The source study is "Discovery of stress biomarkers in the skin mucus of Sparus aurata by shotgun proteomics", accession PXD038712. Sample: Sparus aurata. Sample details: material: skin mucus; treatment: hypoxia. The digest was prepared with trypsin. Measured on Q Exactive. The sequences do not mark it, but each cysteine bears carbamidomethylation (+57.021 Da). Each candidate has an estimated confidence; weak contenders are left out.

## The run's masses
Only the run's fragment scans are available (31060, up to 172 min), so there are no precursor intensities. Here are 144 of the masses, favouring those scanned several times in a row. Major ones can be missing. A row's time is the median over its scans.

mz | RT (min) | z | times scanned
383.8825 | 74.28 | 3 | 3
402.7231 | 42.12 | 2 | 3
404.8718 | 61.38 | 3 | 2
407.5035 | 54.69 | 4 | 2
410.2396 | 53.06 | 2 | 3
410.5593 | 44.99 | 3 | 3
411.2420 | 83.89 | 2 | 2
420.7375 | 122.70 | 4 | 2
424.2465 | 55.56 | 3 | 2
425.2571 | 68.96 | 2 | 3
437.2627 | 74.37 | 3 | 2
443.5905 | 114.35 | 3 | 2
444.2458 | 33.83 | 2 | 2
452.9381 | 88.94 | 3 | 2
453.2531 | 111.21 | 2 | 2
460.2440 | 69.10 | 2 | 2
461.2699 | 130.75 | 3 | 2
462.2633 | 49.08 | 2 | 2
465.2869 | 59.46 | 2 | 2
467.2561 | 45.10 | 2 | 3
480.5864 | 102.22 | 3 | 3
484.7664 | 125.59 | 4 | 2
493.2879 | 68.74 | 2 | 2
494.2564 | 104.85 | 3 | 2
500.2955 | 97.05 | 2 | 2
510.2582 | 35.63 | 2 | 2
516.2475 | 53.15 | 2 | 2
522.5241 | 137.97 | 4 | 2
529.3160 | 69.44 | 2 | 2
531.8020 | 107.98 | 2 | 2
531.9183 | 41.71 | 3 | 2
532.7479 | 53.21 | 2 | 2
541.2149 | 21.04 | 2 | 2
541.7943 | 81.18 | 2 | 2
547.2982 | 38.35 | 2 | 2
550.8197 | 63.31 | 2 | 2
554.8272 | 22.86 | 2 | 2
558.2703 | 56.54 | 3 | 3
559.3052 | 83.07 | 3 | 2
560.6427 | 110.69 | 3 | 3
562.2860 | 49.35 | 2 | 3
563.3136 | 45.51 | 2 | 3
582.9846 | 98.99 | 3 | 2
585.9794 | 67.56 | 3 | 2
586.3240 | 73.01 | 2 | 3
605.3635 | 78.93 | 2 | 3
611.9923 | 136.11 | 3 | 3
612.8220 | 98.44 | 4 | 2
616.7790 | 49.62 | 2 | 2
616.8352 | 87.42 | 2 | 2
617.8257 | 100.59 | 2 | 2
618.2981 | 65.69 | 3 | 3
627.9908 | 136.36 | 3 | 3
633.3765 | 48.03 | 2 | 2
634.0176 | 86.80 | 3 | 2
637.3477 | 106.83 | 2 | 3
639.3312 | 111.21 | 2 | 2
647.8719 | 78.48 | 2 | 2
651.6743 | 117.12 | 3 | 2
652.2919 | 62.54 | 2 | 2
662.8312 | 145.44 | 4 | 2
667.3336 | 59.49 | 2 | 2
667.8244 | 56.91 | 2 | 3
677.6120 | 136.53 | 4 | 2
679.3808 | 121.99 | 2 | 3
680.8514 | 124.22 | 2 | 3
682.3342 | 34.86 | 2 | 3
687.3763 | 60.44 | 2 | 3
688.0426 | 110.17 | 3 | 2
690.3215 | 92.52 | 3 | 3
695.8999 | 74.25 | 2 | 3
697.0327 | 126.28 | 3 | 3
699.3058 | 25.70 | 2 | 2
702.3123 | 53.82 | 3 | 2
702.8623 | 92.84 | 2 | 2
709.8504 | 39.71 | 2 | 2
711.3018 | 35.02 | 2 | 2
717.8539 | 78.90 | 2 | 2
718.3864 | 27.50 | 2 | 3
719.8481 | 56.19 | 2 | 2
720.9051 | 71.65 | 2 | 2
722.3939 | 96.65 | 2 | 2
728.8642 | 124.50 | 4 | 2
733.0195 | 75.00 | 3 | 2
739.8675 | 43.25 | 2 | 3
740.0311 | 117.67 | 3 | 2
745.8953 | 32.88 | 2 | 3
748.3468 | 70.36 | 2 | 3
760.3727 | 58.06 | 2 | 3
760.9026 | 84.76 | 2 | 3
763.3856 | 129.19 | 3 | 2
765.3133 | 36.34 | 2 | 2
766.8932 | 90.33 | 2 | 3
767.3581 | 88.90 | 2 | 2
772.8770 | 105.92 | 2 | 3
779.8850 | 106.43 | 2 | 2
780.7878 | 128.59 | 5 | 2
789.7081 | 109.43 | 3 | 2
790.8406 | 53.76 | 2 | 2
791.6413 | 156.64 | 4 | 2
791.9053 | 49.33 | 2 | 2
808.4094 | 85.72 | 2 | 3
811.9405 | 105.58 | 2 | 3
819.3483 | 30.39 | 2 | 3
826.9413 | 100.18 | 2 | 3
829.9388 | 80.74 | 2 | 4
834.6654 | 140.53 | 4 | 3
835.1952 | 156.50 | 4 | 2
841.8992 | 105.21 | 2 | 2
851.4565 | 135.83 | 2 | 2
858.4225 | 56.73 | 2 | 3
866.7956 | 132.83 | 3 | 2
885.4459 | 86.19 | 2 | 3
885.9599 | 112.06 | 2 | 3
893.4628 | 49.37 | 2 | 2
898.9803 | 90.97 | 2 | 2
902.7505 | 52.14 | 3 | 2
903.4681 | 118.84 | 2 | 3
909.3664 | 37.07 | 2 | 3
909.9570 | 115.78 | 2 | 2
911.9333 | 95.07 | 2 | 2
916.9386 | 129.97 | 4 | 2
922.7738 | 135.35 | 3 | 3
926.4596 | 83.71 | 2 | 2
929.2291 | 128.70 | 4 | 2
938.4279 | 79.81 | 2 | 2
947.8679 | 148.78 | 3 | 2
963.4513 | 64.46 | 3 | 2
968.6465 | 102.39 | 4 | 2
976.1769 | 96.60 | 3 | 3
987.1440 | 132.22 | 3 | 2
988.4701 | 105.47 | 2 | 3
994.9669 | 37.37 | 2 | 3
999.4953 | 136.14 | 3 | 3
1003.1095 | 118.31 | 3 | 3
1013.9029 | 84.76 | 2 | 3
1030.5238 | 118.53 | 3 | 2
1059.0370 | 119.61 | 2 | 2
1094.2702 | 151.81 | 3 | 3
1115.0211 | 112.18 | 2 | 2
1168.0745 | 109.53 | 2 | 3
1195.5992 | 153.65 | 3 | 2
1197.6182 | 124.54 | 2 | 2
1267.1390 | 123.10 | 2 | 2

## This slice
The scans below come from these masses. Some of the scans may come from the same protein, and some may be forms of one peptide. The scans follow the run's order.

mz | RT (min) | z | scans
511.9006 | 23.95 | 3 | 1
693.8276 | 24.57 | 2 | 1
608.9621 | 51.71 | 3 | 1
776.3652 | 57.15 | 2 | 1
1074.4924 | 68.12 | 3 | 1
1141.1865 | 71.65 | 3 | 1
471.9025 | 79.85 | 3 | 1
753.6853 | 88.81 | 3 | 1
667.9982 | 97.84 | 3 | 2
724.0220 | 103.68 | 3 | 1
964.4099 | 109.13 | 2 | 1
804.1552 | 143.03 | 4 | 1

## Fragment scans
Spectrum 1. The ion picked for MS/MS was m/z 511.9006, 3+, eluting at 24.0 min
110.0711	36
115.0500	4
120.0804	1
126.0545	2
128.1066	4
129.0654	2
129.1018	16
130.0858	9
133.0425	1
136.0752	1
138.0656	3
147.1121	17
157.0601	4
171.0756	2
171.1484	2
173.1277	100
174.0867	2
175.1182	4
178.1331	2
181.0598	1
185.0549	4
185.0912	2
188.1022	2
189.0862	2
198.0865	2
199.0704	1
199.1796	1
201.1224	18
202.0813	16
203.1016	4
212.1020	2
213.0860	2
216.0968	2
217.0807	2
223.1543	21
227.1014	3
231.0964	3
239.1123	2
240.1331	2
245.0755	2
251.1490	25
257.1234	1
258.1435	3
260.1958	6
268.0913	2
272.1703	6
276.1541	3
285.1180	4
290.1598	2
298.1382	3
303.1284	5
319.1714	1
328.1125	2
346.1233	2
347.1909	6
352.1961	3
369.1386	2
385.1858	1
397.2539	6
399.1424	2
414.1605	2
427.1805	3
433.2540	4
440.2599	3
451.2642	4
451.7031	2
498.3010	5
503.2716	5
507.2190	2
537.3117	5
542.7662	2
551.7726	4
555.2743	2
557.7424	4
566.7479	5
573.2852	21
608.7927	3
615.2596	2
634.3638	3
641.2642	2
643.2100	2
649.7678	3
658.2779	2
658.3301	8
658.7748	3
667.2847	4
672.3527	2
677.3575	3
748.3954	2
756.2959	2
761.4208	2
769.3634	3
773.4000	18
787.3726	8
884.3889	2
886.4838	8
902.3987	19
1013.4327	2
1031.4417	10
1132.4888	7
Potential peptides: {"SLSNTEDECTHLK": 0.99}
From: Sarcolemmal membrane-associated protein (SLMAP, A0A671XU84)
Ion assignments:
110.0711 imm. H
129.1018 y1-H2O
130.0858 y1-NH3
133.0425 imm. C(cam)
147.1121 y1
173.1277 a2
174.0867 internal SN-CO
188.1022 internal NT-CO
198.0865 internal NT-H2O
201.1224 b2
202.0813 internal SN
203.1016 internal TE-CO
213.0860 internal TE-H2O
216.0968 internal NT
217.0807 internal ED-CO
231.0964 internal TE
239.1123 internal TH
245.0755 internal ED
260.1958 y2
285.1180 internal SNT-H2O
303.1284 internal SNT
328.1125 internal TED-H2O
346.1233 internal TED
385.1858 y6-H2O²⁺
397.2539 y3
399.1424 internal CTH
451.7031 y7²⁺
498.3010 y4
507.2190 y8-H2O²⁺
557.7424 y9-H2O²⁺
566.7479 y9²⁺
615.2596 b6-NH3
658.2779 y11-H2O²⁺
658.3301 y5
658.7748 y11-NH3²⁺
667.2847 y11²⁺
769.3634 y6-H2O
787.3726 y6
884.3889 y7-H2O
902.3987 y7
1013.4327 y8-H2O
1031.4417 y8
1132.4888 y9
Apparently also in the isolation window: HLTVPEAEK [z=2] - b2 251.1490, y2 276.1541, y3 347.1909, b3 352.1961, b4 451.2642, y5 573.2852, y6 672.3527, b6 677.3575, b7 748.3954, y7 773.4000, y8 886.4838

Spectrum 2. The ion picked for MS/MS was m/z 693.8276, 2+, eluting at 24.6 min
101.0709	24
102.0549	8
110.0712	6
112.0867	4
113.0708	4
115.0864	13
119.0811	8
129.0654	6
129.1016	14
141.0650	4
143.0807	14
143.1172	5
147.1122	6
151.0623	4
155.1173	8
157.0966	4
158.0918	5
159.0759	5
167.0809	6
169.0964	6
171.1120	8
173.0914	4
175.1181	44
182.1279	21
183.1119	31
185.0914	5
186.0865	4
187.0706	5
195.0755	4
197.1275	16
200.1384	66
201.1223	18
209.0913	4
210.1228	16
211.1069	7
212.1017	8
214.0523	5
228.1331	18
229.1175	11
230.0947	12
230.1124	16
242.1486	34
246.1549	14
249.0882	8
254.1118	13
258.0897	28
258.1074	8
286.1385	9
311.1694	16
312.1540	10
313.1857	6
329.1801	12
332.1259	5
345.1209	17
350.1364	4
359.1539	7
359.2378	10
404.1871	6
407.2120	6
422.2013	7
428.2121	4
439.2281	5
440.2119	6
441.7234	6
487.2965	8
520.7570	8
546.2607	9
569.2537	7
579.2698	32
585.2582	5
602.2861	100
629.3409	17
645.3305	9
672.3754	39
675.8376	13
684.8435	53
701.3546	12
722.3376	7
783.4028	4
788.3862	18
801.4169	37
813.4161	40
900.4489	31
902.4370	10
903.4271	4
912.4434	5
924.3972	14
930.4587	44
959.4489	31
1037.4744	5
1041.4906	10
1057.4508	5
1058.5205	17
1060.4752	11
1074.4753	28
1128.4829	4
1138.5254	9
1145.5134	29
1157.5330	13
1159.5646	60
Potential peptides: {"AAVADGNSVPTGGDR": 0.90}
From: Specifically androgen-regulated gene protein-like (LOC115584679, A0A671Y3W9)
Ion assignments:
112.0867 imm. R-NH3
115.0864 a2
143.0807 b2
158.0918 y1-NH3
175.1181 y1
242.1486 b3
286.1385 internal VAD
313.1857 b4
404.1871 y4
428.2121 b5
585.2582 y6-NH3
602.2861 y6
701.3546 y7
788.3862 y8
902.4370 y9
959.4489 y10
1057.4508 y11-NH3
1074.4753 y11
1128.4829 y12-NH3
1145.5134 y12

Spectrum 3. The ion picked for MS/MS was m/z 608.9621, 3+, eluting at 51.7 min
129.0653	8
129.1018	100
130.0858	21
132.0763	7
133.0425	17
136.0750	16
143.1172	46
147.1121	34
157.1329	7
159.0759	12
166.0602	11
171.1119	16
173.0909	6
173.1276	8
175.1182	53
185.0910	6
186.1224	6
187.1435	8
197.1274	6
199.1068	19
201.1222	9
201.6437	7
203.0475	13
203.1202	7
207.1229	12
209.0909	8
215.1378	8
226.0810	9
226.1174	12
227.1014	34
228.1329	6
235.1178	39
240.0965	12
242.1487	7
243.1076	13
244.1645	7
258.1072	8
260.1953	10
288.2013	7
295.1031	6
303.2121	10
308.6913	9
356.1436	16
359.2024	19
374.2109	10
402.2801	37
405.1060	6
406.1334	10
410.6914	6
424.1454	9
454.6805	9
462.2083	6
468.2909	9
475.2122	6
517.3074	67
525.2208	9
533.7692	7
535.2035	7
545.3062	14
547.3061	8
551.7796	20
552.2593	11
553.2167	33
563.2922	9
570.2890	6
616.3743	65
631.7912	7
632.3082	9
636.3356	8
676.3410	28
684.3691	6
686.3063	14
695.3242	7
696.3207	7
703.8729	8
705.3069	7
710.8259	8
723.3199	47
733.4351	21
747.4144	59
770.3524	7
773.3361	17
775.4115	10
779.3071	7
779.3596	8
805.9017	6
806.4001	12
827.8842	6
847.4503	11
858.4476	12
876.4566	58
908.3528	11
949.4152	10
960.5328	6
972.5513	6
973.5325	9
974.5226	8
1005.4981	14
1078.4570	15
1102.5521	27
Potential peptides: {"GLPHSACPEEMVDVKR": 0.99}
From: Acyl-protein thioesterase 1 (LYPLA1, A0A671TV42)
Ion assignments:
133.0425 imm. C(cam)
143.1172 a2
159.0759 internal SA
171.1119 b2
175.1182 y1
199.1068 internal PE-CO
201.6437 y3²⁺
207.1229 internal PH-CO
209.0909 internal PE-H2O
227.1014 internal PE
235.1178 internal PH
303.2121 y2
308.6913 y5²⁺
356.1436 internal PEE
374.2109 y6²⁺
402.2801 y3
410.6914 b8²⁺
475.2122 b9²⁺
517.3074 y4
551.7796 y9²⁺
552.2593 y14³⁺
553.2167 internal PHSAC
563.2922 b6
616.3743 y5
631.7912 y10²⁺
695.3242 a7
705.3069 b7-H2O
710.8259 y12²⁺
723.3199 b7
747.4144 y6
770.3524 y13-H2O²⁺
779.3596 y13²⁺
827.8842 y14²⁺
858.4476 y7-H2O
876.4566 y7
949.4152 b9
1005.4981 y8
1078.4570 b10
1102.5521 y9

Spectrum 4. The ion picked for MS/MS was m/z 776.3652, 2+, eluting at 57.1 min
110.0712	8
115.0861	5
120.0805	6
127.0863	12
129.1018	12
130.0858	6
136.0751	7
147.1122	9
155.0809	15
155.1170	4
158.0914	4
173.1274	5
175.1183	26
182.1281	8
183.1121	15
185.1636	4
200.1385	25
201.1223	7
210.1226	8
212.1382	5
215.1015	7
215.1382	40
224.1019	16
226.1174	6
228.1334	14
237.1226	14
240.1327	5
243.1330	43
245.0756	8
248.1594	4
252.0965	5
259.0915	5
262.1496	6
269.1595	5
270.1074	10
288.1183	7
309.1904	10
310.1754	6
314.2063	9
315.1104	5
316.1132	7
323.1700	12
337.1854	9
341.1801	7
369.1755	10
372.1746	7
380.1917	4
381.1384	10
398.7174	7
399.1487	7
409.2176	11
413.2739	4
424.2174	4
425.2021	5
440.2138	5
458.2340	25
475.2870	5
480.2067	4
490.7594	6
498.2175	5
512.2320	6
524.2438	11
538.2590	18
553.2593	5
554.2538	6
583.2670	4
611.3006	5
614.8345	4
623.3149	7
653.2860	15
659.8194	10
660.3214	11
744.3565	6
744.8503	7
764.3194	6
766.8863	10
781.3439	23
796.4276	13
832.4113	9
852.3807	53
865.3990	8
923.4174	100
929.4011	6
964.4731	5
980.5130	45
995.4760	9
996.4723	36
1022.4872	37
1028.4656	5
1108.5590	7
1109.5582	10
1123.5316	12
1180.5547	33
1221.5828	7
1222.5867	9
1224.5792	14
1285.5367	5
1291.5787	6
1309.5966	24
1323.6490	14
Potential peptides: {"LEEGTVAAQDEFSR": 0.99}
From: Tyrosine-protein kinase (CSK, A0A671WV05)
Ion assignments:
120.0805 imm. F
158.0914 y1-NH3
173.1274 internal TV-CO
175.1183 y1
183.1121 internal TV-H2O
201.1223 internal TV
215.1382 a2
243.1330 b2
245.0756 internal DE
259.0915 internal EE
262.1496 y2
270.1074 internal EGT-H2O
288.1183 internal EGT
316.1132 internal EEG
372.1746 b3
409.2176 y3
512.2320 b5-H2O
538.2590 y4
553.2593 y10-H2O²⁺
611.3006 b6-H2O
653.2860 y5
764.3194 y6-NH3
781.3439 y6
852.3807 y7
923.4174 y8
1022.4872 y9
1123.5316 y10
1180.5547 y11
1291.5787 y12-H2O
1309.5966 y12

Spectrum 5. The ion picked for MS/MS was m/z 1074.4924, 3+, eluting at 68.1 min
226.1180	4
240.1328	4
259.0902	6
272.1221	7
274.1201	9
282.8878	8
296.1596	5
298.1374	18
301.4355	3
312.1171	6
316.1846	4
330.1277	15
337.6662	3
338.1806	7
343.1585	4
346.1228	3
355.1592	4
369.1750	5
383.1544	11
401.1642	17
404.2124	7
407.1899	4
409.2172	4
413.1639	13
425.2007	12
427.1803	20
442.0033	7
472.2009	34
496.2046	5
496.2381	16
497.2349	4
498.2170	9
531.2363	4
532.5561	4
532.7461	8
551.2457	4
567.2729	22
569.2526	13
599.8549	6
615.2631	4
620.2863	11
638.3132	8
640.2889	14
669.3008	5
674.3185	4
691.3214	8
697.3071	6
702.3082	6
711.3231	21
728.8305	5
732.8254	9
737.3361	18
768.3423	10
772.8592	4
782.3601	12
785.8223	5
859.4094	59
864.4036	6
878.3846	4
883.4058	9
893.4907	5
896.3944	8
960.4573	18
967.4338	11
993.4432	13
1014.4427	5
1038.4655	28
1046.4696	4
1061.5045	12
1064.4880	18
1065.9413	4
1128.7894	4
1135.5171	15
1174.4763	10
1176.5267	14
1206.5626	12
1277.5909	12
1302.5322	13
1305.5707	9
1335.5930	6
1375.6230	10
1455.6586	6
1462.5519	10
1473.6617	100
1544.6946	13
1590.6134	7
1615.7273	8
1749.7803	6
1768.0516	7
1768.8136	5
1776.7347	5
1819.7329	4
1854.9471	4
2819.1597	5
Potential peptides: {"AAEEAPPTEAAPAEEAAAAPAEDTTPAASEGEAK": 0.99}
From: MARCKS-like 1a (marcksl1a, A0A671WFJ7)
Ion assignments:
240.1328 internal AAP
259.0902 internal EE
272.1221 b3
296.1596 internal PPT
298.1374 internal EAP
312.1171 internal AEE-H2O
330.1277 internal AEE
343.1585 internal EAAA
346.1228 internal EDT
369.1750 internal EAAP
383.1544 b4-H2O
401.1642 b4
404.2124 y4
413.1639 internal PAED
425.2007 internal PPTE
427.1803 internal EEAP
472.2009 b5
496.2381 internal PPTEA
498.2170 internal PAEEA
551.2457 b6-H2O
567.2729 internal PPTEAA
569.2526 b6
620.2863 y6
691.3214 y7
728.8305 y15-NH3²⁺
737.3361 y15²⁺
772.8592 y16²⁺
859.4094 y9
878.3846 b9-H2O
896.3944 b9
960.4573 y10
967.4338 b10
1038.4655 b11
1061.5045 y11
1135.5171 b12
1176.5267 y12
1206.5626 b13
1305.5707 y13
1335.5930 b14
1375.6230 y29²⁺
1455.6586 y15-H2O
1473.6617 y15
1544.6946 y16
1615.7273 y17

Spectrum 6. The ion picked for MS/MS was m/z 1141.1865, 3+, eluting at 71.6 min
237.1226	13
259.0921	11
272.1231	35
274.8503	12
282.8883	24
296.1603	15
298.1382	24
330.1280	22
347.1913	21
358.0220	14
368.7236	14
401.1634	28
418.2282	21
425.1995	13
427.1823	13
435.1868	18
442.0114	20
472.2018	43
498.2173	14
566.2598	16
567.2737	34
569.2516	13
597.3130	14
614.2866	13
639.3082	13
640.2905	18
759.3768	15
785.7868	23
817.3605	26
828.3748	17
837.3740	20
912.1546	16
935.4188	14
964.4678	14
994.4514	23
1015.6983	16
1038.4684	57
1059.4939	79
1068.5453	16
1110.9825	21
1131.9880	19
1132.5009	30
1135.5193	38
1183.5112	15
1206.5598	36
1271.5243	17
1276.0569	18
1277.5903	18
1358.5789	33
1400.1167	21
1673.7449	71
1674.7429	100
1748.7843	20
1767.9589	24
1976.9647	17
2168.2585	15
Relative to scan 5, this peptide measures about 200.08 Da heavier. The peaks in common include that scan's b3, b4, b5, b6, b11, b12 and b13. Shifted by that mass, divided by the ion's charge: that scan's y9 to 1059.4939 (y11 here), y15 to 1673.7449 (y17 here), y15²⁺ to 837.3740 (y17²⁺ here).
Potential peptides: {"AAEEAPPTEAAPAEEAAAAPAEDTTPAASEGEAKAE": 0.90}
From: MARCKS-like 1a (marcksl1a, A0A671WFJ7)
Ion assignments:
272.1231 b3
296.1603 internal PPT
298.1382 internal EAP
330.1280 internal AEE
347.1913 y3
401.1634 b4
418.2282 y4
425.1995 internal PPTE
427.1823 internal EEAP
472.2018 b5
498.2173 internal PAEEA
567.2737 internal PPTEAA
569.2516 b6
828.3748 y17-H2O²⁺
837.3740 y17²⁺
935.4188 y20-NH3²⁺
1038.4684 b11
1059.4939 y11
1135.5193 b12
1206.5598 b13
1673.7449 y17
1674.7429 y17 iso1
1748.7843 b19

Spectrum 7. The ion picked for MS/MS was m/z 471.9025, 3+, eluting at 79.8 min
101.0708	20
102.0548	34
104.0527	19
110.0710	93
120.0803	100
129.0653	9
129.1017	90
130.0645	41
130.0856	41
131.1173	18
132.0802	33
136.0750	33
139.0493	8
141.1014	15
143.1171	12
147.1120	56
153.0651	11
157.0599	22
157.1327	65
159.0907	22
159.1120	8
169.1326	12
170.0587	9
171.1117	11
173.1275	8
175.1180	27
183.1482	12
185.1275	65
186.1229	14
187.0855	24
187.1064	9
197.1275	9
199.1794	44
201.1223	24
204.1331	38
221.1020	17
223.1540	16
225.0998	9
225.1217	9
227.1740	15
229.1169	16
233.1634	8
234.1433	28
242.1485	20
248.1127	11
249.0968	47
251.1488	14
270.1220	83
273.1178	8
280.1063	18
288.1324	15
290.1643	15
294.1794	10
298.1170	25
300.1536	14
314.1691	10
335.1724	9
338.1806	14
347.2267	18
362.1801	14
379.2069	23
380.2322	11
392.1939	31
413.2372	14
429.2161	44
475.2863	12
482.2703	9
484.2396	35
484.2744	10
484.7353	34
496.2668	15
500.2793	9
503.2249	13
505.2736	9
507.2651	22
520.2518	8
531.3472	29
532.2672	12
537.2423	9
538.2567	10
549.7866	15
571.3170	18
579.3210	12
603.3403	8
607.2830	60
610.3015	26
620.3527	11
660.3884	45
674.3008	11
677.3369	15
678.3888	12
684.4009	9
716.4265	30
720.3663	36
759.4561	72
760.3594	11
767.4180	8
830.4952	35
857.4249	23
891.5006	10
Potential peptides: {"EWLQHISQGMGK": 0.99}
From: Tyrosine-protein kinase (CSK, A0A671WV05)
Ion assignments:
101.0708 imm. Q
102.0548 a1
104.0527 imm. M
110.0710 imm. H
129.1017 y1-H2O
130.0856 y1-NH3
147.1120 y1
159.0907 imm. W
186.1229 y2-H2O
187.1064 y2-NH3
204.1331 y2
273.1178 internal SQG
288.1324 a2
298.1170 b2-H2O
335.1724 y3
338.1806 internal HIS
379.2069 internal LQH
392.1939 y4
484.2396 y9-H2O²⁺
484.7353 y9-NH3²⁺
503.2249 y5-NH3
520.2518 y5
549.7866 y10²⁺
607.2830 y6
720.3663 y7
857.4249 y8

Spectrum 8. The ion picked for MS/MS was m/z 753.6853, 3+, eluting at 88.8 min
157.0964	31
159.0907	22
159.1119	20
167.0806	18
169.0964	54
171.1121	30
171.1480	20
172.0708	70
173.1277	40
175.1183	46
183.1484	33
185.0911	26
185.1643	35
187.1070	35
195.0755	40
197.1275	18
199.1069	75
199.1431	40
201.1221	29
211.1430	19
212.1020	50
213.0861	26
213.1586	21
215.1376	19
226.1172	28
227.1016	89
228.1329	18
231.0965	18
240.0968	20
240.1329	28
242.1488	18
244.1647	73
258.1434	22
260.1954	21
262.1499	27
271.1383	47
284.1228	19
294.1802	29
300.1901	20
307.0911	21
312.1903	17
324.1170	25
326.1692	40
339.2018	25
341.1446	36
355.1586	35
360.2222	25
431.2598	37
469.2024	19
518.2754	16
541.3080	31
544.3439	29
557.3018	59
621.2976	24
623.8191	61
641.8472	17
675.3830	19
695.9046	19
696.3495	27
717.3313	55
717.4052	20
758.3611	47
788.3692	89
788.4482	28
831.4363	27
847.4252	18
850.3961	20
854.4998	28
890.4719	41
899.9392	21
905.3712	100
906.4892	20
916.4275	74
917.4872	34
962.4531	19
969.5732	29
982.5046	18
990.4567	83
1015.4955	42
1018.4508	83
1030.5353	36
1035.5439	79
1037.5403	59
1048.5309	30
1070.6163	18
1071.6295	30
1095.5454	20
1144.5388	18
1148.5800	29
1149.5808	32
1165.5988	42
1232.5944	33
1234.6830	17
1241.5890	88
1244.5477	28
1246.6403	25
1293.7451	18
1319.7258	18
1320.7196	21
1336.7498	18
Potential peptides: {"EGERDGFNIPEVQACPEVGR": 0.90}
From: Ubiquitin carboxyl-terminal hydrolase CYLD (cyldl, A0A671XIW4)
Ion assignments:
175.1183 y1
326.1692 internal PEV
557.3018 y5
621.2976 y11²⁺
717.3313 y6
788.3692 y7
905.3712 b8
916.4275 y8
990.4567 a9
1015.4955 y9
1018.4508 b9
1144.5388 y10
1241.5890 y11
1244.5477 b11
Apparently also in the isolation window: EEPTMESLQAEIK [z=2] - y2 260.1954, y7 788.4482, y8 917.4872, y9 1048.5309, y10 1149.5808

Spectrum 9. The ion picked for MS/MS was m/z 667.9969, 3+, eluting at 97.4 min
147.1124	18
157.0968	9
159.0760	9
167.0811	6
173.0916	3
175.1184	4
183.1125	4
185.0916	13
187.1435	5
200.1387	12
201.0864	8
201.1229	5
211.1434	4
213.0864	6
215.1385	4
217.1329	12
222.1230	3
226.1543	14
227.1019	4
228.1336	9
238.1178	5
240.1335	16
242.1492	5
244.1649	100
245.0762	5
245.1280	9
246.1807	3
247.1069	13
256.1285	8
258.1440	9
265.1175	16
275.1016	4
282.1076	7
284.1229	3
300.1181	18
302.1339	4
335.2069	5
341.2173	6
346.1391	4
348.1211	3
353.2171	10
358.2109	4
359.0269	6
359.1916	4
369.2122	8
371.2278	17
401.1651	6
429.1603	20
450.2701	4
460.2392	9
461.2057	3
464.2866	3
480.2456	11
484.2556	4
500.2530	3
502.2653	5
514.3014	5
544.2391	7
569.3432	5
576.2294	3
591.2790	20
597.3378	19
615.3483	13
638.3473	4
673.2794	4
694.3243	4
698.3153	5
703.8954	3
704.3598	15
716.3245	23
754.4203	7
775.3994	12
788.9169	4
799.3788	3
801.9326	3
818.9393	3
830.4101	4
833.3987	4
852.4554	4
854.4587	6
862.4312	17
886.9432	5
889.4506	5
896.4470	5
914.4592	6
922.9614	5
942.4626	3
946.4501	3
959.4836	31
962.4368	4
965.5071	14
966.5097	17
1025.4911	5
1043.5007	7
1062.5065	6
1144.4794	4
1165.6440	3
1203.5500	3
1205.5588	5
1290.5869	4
Potential peptides: {"EKLPFPSDEPSALMTDPK": 0.99}
From: Glutathione peroxidase 1-like (GPX1, A0ACD6B6X8)
Ion assignments:
147.1124 y1
157.0968 internal PS-CO
159.0760 internal SA
167.0811 internal PS-H2O
185.0916 internal PS
211.1434 internal LP
213.0864 internal DP
217.1329 internal PF-CO
226.1543 y2-H2O
227.1019 internal EP
238.1178 internal PSA-H2O
240.1335 b2-H2O
244.1649 y2
245.0762 internal DE
245.1280 internal PF
256.1285 internal PSA
258.1440 b2
282.1076 internal PSD-H2O
300.1181 internal PSD
348.1211 internal MTD
353.2171 b3-H2O
358.2109 internal LPF
359.1916 y3
369.2122 internal PSAL
371.2278 b3
429.1603 internal PSDE
450.2701 b4-H2O
460.2392 y4
461.2057 internal LMTD
480.2456 y9²⁺
500.2530 internal PSALM
544.2391 internal PFPSD
591.2790 y5
597.3378 b5-H2O
615.3483 b5
673.2794 internal PFPSDE
694.3243 y13²⁺
704.3598 y6
775.3994 y7
862.4312 y8
896.4470 b8-H2O
914.4592 b8
942.4626 y9-NH3
959.4836 y9
1025.4911 b9-H2O
1043.5007 b9
1203.5500 y11
1290.5869 y12

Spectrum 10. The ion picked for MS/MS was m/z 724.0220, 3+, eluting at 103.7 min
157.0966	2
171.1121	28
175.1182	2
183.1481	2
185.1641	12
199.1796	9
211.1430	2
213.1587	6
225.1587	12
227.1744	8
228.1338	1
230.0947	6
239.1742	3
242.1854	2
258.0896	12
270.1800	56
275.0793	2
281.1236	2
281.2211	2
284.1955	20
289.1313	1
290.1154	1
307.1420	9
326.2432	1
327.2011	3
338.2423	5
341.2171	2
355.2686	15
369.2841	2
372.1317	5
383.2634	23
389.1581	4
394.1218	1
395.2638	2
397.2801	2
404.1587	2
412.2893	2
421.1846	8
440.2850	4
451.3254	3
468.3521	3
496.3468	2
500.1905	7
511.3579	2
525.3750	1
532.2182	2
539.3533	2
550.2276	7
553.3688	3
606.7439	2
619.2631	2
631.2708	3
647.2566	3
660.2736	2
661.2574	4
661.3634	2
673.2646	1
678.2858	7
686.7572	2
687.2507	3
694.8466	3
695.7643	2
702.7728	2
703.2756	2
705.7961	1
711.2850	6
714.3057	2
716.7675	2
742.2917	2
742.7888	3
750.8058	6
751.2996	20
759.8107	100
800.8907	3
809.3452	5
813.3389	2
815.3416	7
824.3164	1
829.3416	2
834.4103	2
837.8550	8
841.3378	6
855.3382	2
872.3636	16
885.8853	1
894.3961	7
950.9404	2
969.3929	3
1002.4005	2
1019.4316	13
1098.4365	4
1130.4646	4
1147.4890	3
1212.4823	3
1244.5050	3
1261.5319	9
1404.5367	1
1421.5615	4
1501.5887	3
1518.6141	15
Potential peptides: {"GLVILGVPCNQFGHQENCK": 0.99}
From: Glutathione peroxidase 1-like (GPX1, A0ACD6B6X8)
Ion assignments:
157.0966 internal GV
171.1121 b2
185.1641 internal LV-CO
199.1796 internal IL-CO
213.1587 internal LV
227.1744 internal IL
230.0947 internal PC-CO
242.1854 a3
258.0896 internal PC
270.1800 b3
275.0793 internal CN
284.1955 internal ILG
289.1313 y2-H2O
290.1154 y2-NH3
307.1420 y2
326.2432 internal LVI
355.2686 a4
372.1317 internal PCN
383.2634 b4
404.1587 y3-NH3
421.1846 y3
468.3521 a5
496.3468 b5
500.1905 internal PCNQ
525.3750 a6
532.2182 y4-H2O
550.2276 y4
553.3688 b6
631.2708 y10²⁺
647.2566 internal PCNQF
660.2736 y5-H2O
661.2574 y5-NH3
678.2858 y5
702.7728 y11-NH3²⁺
703.2756 y11-NH3²⁺ iso1
711.2850 y11²⁺
750.8058 y12-H2O²⁺
751.2996 y12-NH3²⁺
759.8107 y12²⁺
809.3452 y13²⁺
815.3416 y6
829.3416 y14-NH3²⁺
837.8550 y14²⁺
855.3382 y7-NH3
872.3636 y7
885.8853 y15-NH3²⁺
894.3961 y15²⁺
950.9404 y16²⁺
1002.4005 y8-NH3
1019.4316 y8
1130.4646 y9-NH3
1147.4890 y9
1244.5050 y10-NH3
1261.5319 y10
1404.5367 y11-NH3
1421.5615 y11
1501.5887 y12-NH3
1518.6141 y12

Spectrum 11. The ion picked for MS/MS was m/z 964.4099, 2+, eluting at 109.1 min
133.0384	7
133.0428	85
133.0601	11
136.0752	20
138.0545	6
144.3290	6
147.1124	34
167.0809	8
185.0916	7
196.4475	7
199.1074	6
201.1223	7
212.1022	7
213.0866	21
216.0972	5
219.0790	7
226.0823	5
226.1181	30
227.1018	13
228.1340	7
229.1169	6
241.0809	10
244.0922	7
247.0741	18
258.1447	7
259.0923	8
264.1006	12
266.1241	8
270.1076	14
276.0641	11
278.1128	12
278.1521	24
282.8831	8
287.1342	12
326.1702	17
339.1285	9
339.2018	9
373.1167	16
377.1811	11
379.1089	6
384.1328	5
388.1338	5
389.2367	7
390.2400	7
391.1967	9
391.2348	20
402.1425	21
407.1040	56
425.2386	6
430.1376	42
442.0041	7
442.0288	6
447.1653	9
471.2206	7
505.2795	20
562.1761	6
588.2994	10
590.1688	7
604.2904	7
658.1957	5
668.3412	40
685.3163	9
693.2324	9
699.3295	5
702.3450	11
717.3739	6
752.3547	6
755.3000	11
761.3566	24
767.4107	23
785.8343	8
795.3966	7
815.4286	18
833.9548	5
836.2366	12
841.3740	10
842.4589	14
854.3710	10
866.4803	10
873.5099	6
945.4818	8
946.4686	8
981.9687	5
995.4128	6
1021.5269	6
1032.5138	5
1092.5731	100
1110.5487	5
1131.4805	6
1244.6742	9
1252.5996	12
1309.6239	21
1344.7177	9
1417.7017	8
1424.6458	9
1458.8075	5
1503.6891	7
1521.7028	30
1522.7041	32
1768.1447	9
Potential peptides: {"MDCPDGCPEVVYNIMK": 0.99}
From: Tyrosine-protein kinase (CSK, A0A671WV05)
Ion assignments:
133.0428 imm. C(cam)
136.0752 imm. Y
147.1124 y1
219.0790 a2
247.0741 b2
270.1076 internal PDG
278.1521 y2
326.1702 internal PEV
373.1167 internal DCP
377.1811 internal VYN
379.1089 a3
391.1967 internal YNI
391.2348 y3
407.1040 b3
425.2386 internal PEVV
430.1376 internal CPDG
505.2795 y4
588.2994 internal PEVVY
658.1957 b6-H2O
668.3412 y5
702.3450 internal PEVVYN
752.3547 y13-H2O²⁺
761.3566 y13²⁺
767.4107 y6
836.2366 b7
841.3740 y14²⁺
866.4803 y7
1092.5731 y9
1252.5996 y10
1309.6239 y11
1424.6458 y12
1503.6891 y13-H2O
1521.7028 y13
1522.7041 y13 iso1

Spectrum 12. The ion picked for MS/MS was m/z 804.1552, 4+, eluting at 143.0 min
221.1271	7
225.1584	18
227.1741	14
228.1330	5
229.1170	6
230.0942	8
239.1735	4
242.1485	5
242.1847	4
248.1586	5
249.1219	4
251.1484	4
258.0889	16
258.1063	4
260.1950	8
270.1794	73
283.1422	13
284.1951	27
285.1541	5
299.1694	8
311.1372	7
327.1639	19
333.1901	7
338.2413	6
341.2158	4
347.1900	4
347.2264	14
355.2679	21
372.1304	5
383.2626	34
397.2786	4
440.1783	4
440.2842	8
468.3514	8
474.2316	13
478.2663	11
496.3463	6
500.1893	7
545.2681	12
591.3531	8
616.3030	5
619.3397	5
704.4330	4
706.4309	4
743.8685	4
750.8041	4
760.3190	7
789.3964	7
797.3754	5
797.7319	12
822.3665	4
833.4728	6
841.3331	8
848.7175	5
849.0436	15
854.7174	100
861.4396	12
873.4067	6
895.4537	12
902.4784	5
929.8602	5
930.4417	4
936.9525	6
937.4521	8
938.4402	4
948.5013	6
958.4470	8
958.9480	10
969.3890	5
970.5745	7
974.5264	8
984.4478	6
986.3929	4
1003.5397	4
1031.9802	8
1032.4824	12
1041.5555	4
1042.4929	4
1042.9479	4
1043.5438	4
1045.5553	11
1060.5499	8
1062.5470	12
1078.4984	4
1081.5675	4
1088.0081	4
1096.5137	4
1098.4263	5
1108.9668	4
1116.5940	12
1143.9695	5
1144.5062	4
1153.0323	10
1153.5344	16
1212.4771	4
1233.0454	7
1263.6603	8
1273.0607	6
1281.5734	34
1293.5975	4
Relative to scan 10, this peptide measures about 1043.55 Da heavier. Recurring here: that scan's b3, b4 and b5. Shifted by that mass, divided by the ion's charge: scan 10's y10²⁺ to 1153.0323 (y19²⁺ here), y11²⁺ to 1233.0454 (y20²⁺ here), y12²⁺ to 1281.5734 (y21²⁺ here).
Potential peptides: {"GLVILGVPCNQFGHQENCKNDEILMSLK": 0.99}
From: Glutathione peroxidase 1-like (GPX1, A0ACD6B6X8)
Ion assignments:
242.1847 a3
260.1950 y2
270.1794 b3
284.1951 internal ILG
347.2264 y3
355.2679 a4
372.1304 internal PCN
383.2626 b4
468.3514 a5
478.2663 y4
496.3463 b5
500.1893 internal PCNQ
591.3531 y5
704.4330 y6
797.3754 y13²⁺
822.3665 y20³⁺
833.4728 y7
854.7174 y21³⁺
948.5013 y8
958.4470 y16²⁺
958.9480 y16²⁺ iso1
1031.9802 y17²⁺
1032.4824 y17²⁺ iso1
1062.5470 y9
1153.0323 y19²⁺
1153.5344 y19²⁺ iso1
1233.0454 y20²⁺
1273.0607 y21-NH3²⁺
1281.5734 y21²⁺

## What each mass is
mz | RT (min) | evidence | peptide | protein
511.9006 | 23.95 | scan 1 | SLSNTEDECTHLK | SLMAP
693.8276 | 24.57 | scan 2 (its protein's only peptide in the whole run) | AAVADGNSVPTGGDR | Specifically androgen-regulated gene protein-like (A0A671Y3W9) (rests on one peptide)
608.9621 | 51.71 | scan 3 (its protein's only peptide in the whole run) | GLPHSACPEEMVDVKR | LYPLA1 (rests on one peptide)
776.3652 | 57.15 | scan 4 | LEEGTVAAQDEFSR | CSK
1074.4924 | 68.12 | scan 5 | AAEEAPPTEAAPAEEAAAAPAEDTTPAASEGEAK | marcksl1a
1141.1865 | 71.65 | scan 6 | AAEEAPPTEAAPAEEAAAAPAEDTTPAASEGEAKAE | marcksl1a
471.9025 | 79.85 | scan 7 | EWLQHISQGMGK | CSK
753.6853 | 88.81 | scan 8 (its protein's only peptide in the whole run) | EGERDGFNIPEVQACPEVGR | cyldl (rests on one peptide)
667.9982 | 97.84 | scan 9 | EKLPFPSDEPSALMTDPK | GPX1
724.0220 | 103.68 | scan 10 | GLVILGVPCNQFGHQENCK | GPX1
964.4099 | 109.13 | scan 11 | MDCPDGCPEVVYNIMK | CSK
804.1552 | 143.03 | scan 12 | GLVILGVPCNQFGHQENCKNDEILMSLK | GPX1

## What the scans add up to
- Scans 4, 7 and 11: 3 peptides of Tyrosine-protein kinase (CSK, A0A671WV05). These scans cover residues 179-192, 412-427 and 445-456 of its 458 residues.
- Scans 5 and 6: 2 peptides of MARCKS-like 1a (marcksl1a, A0A671WFJ7). These scans cover residues 175-210 of its 210 residues.
- Scans 9, 10 and 12: 3 peptides of Glutathione peroxidase 1-like (GPX1, A0ACD6B6X8). These scans cover residues 57-84 and 118-135 of its 187 residues.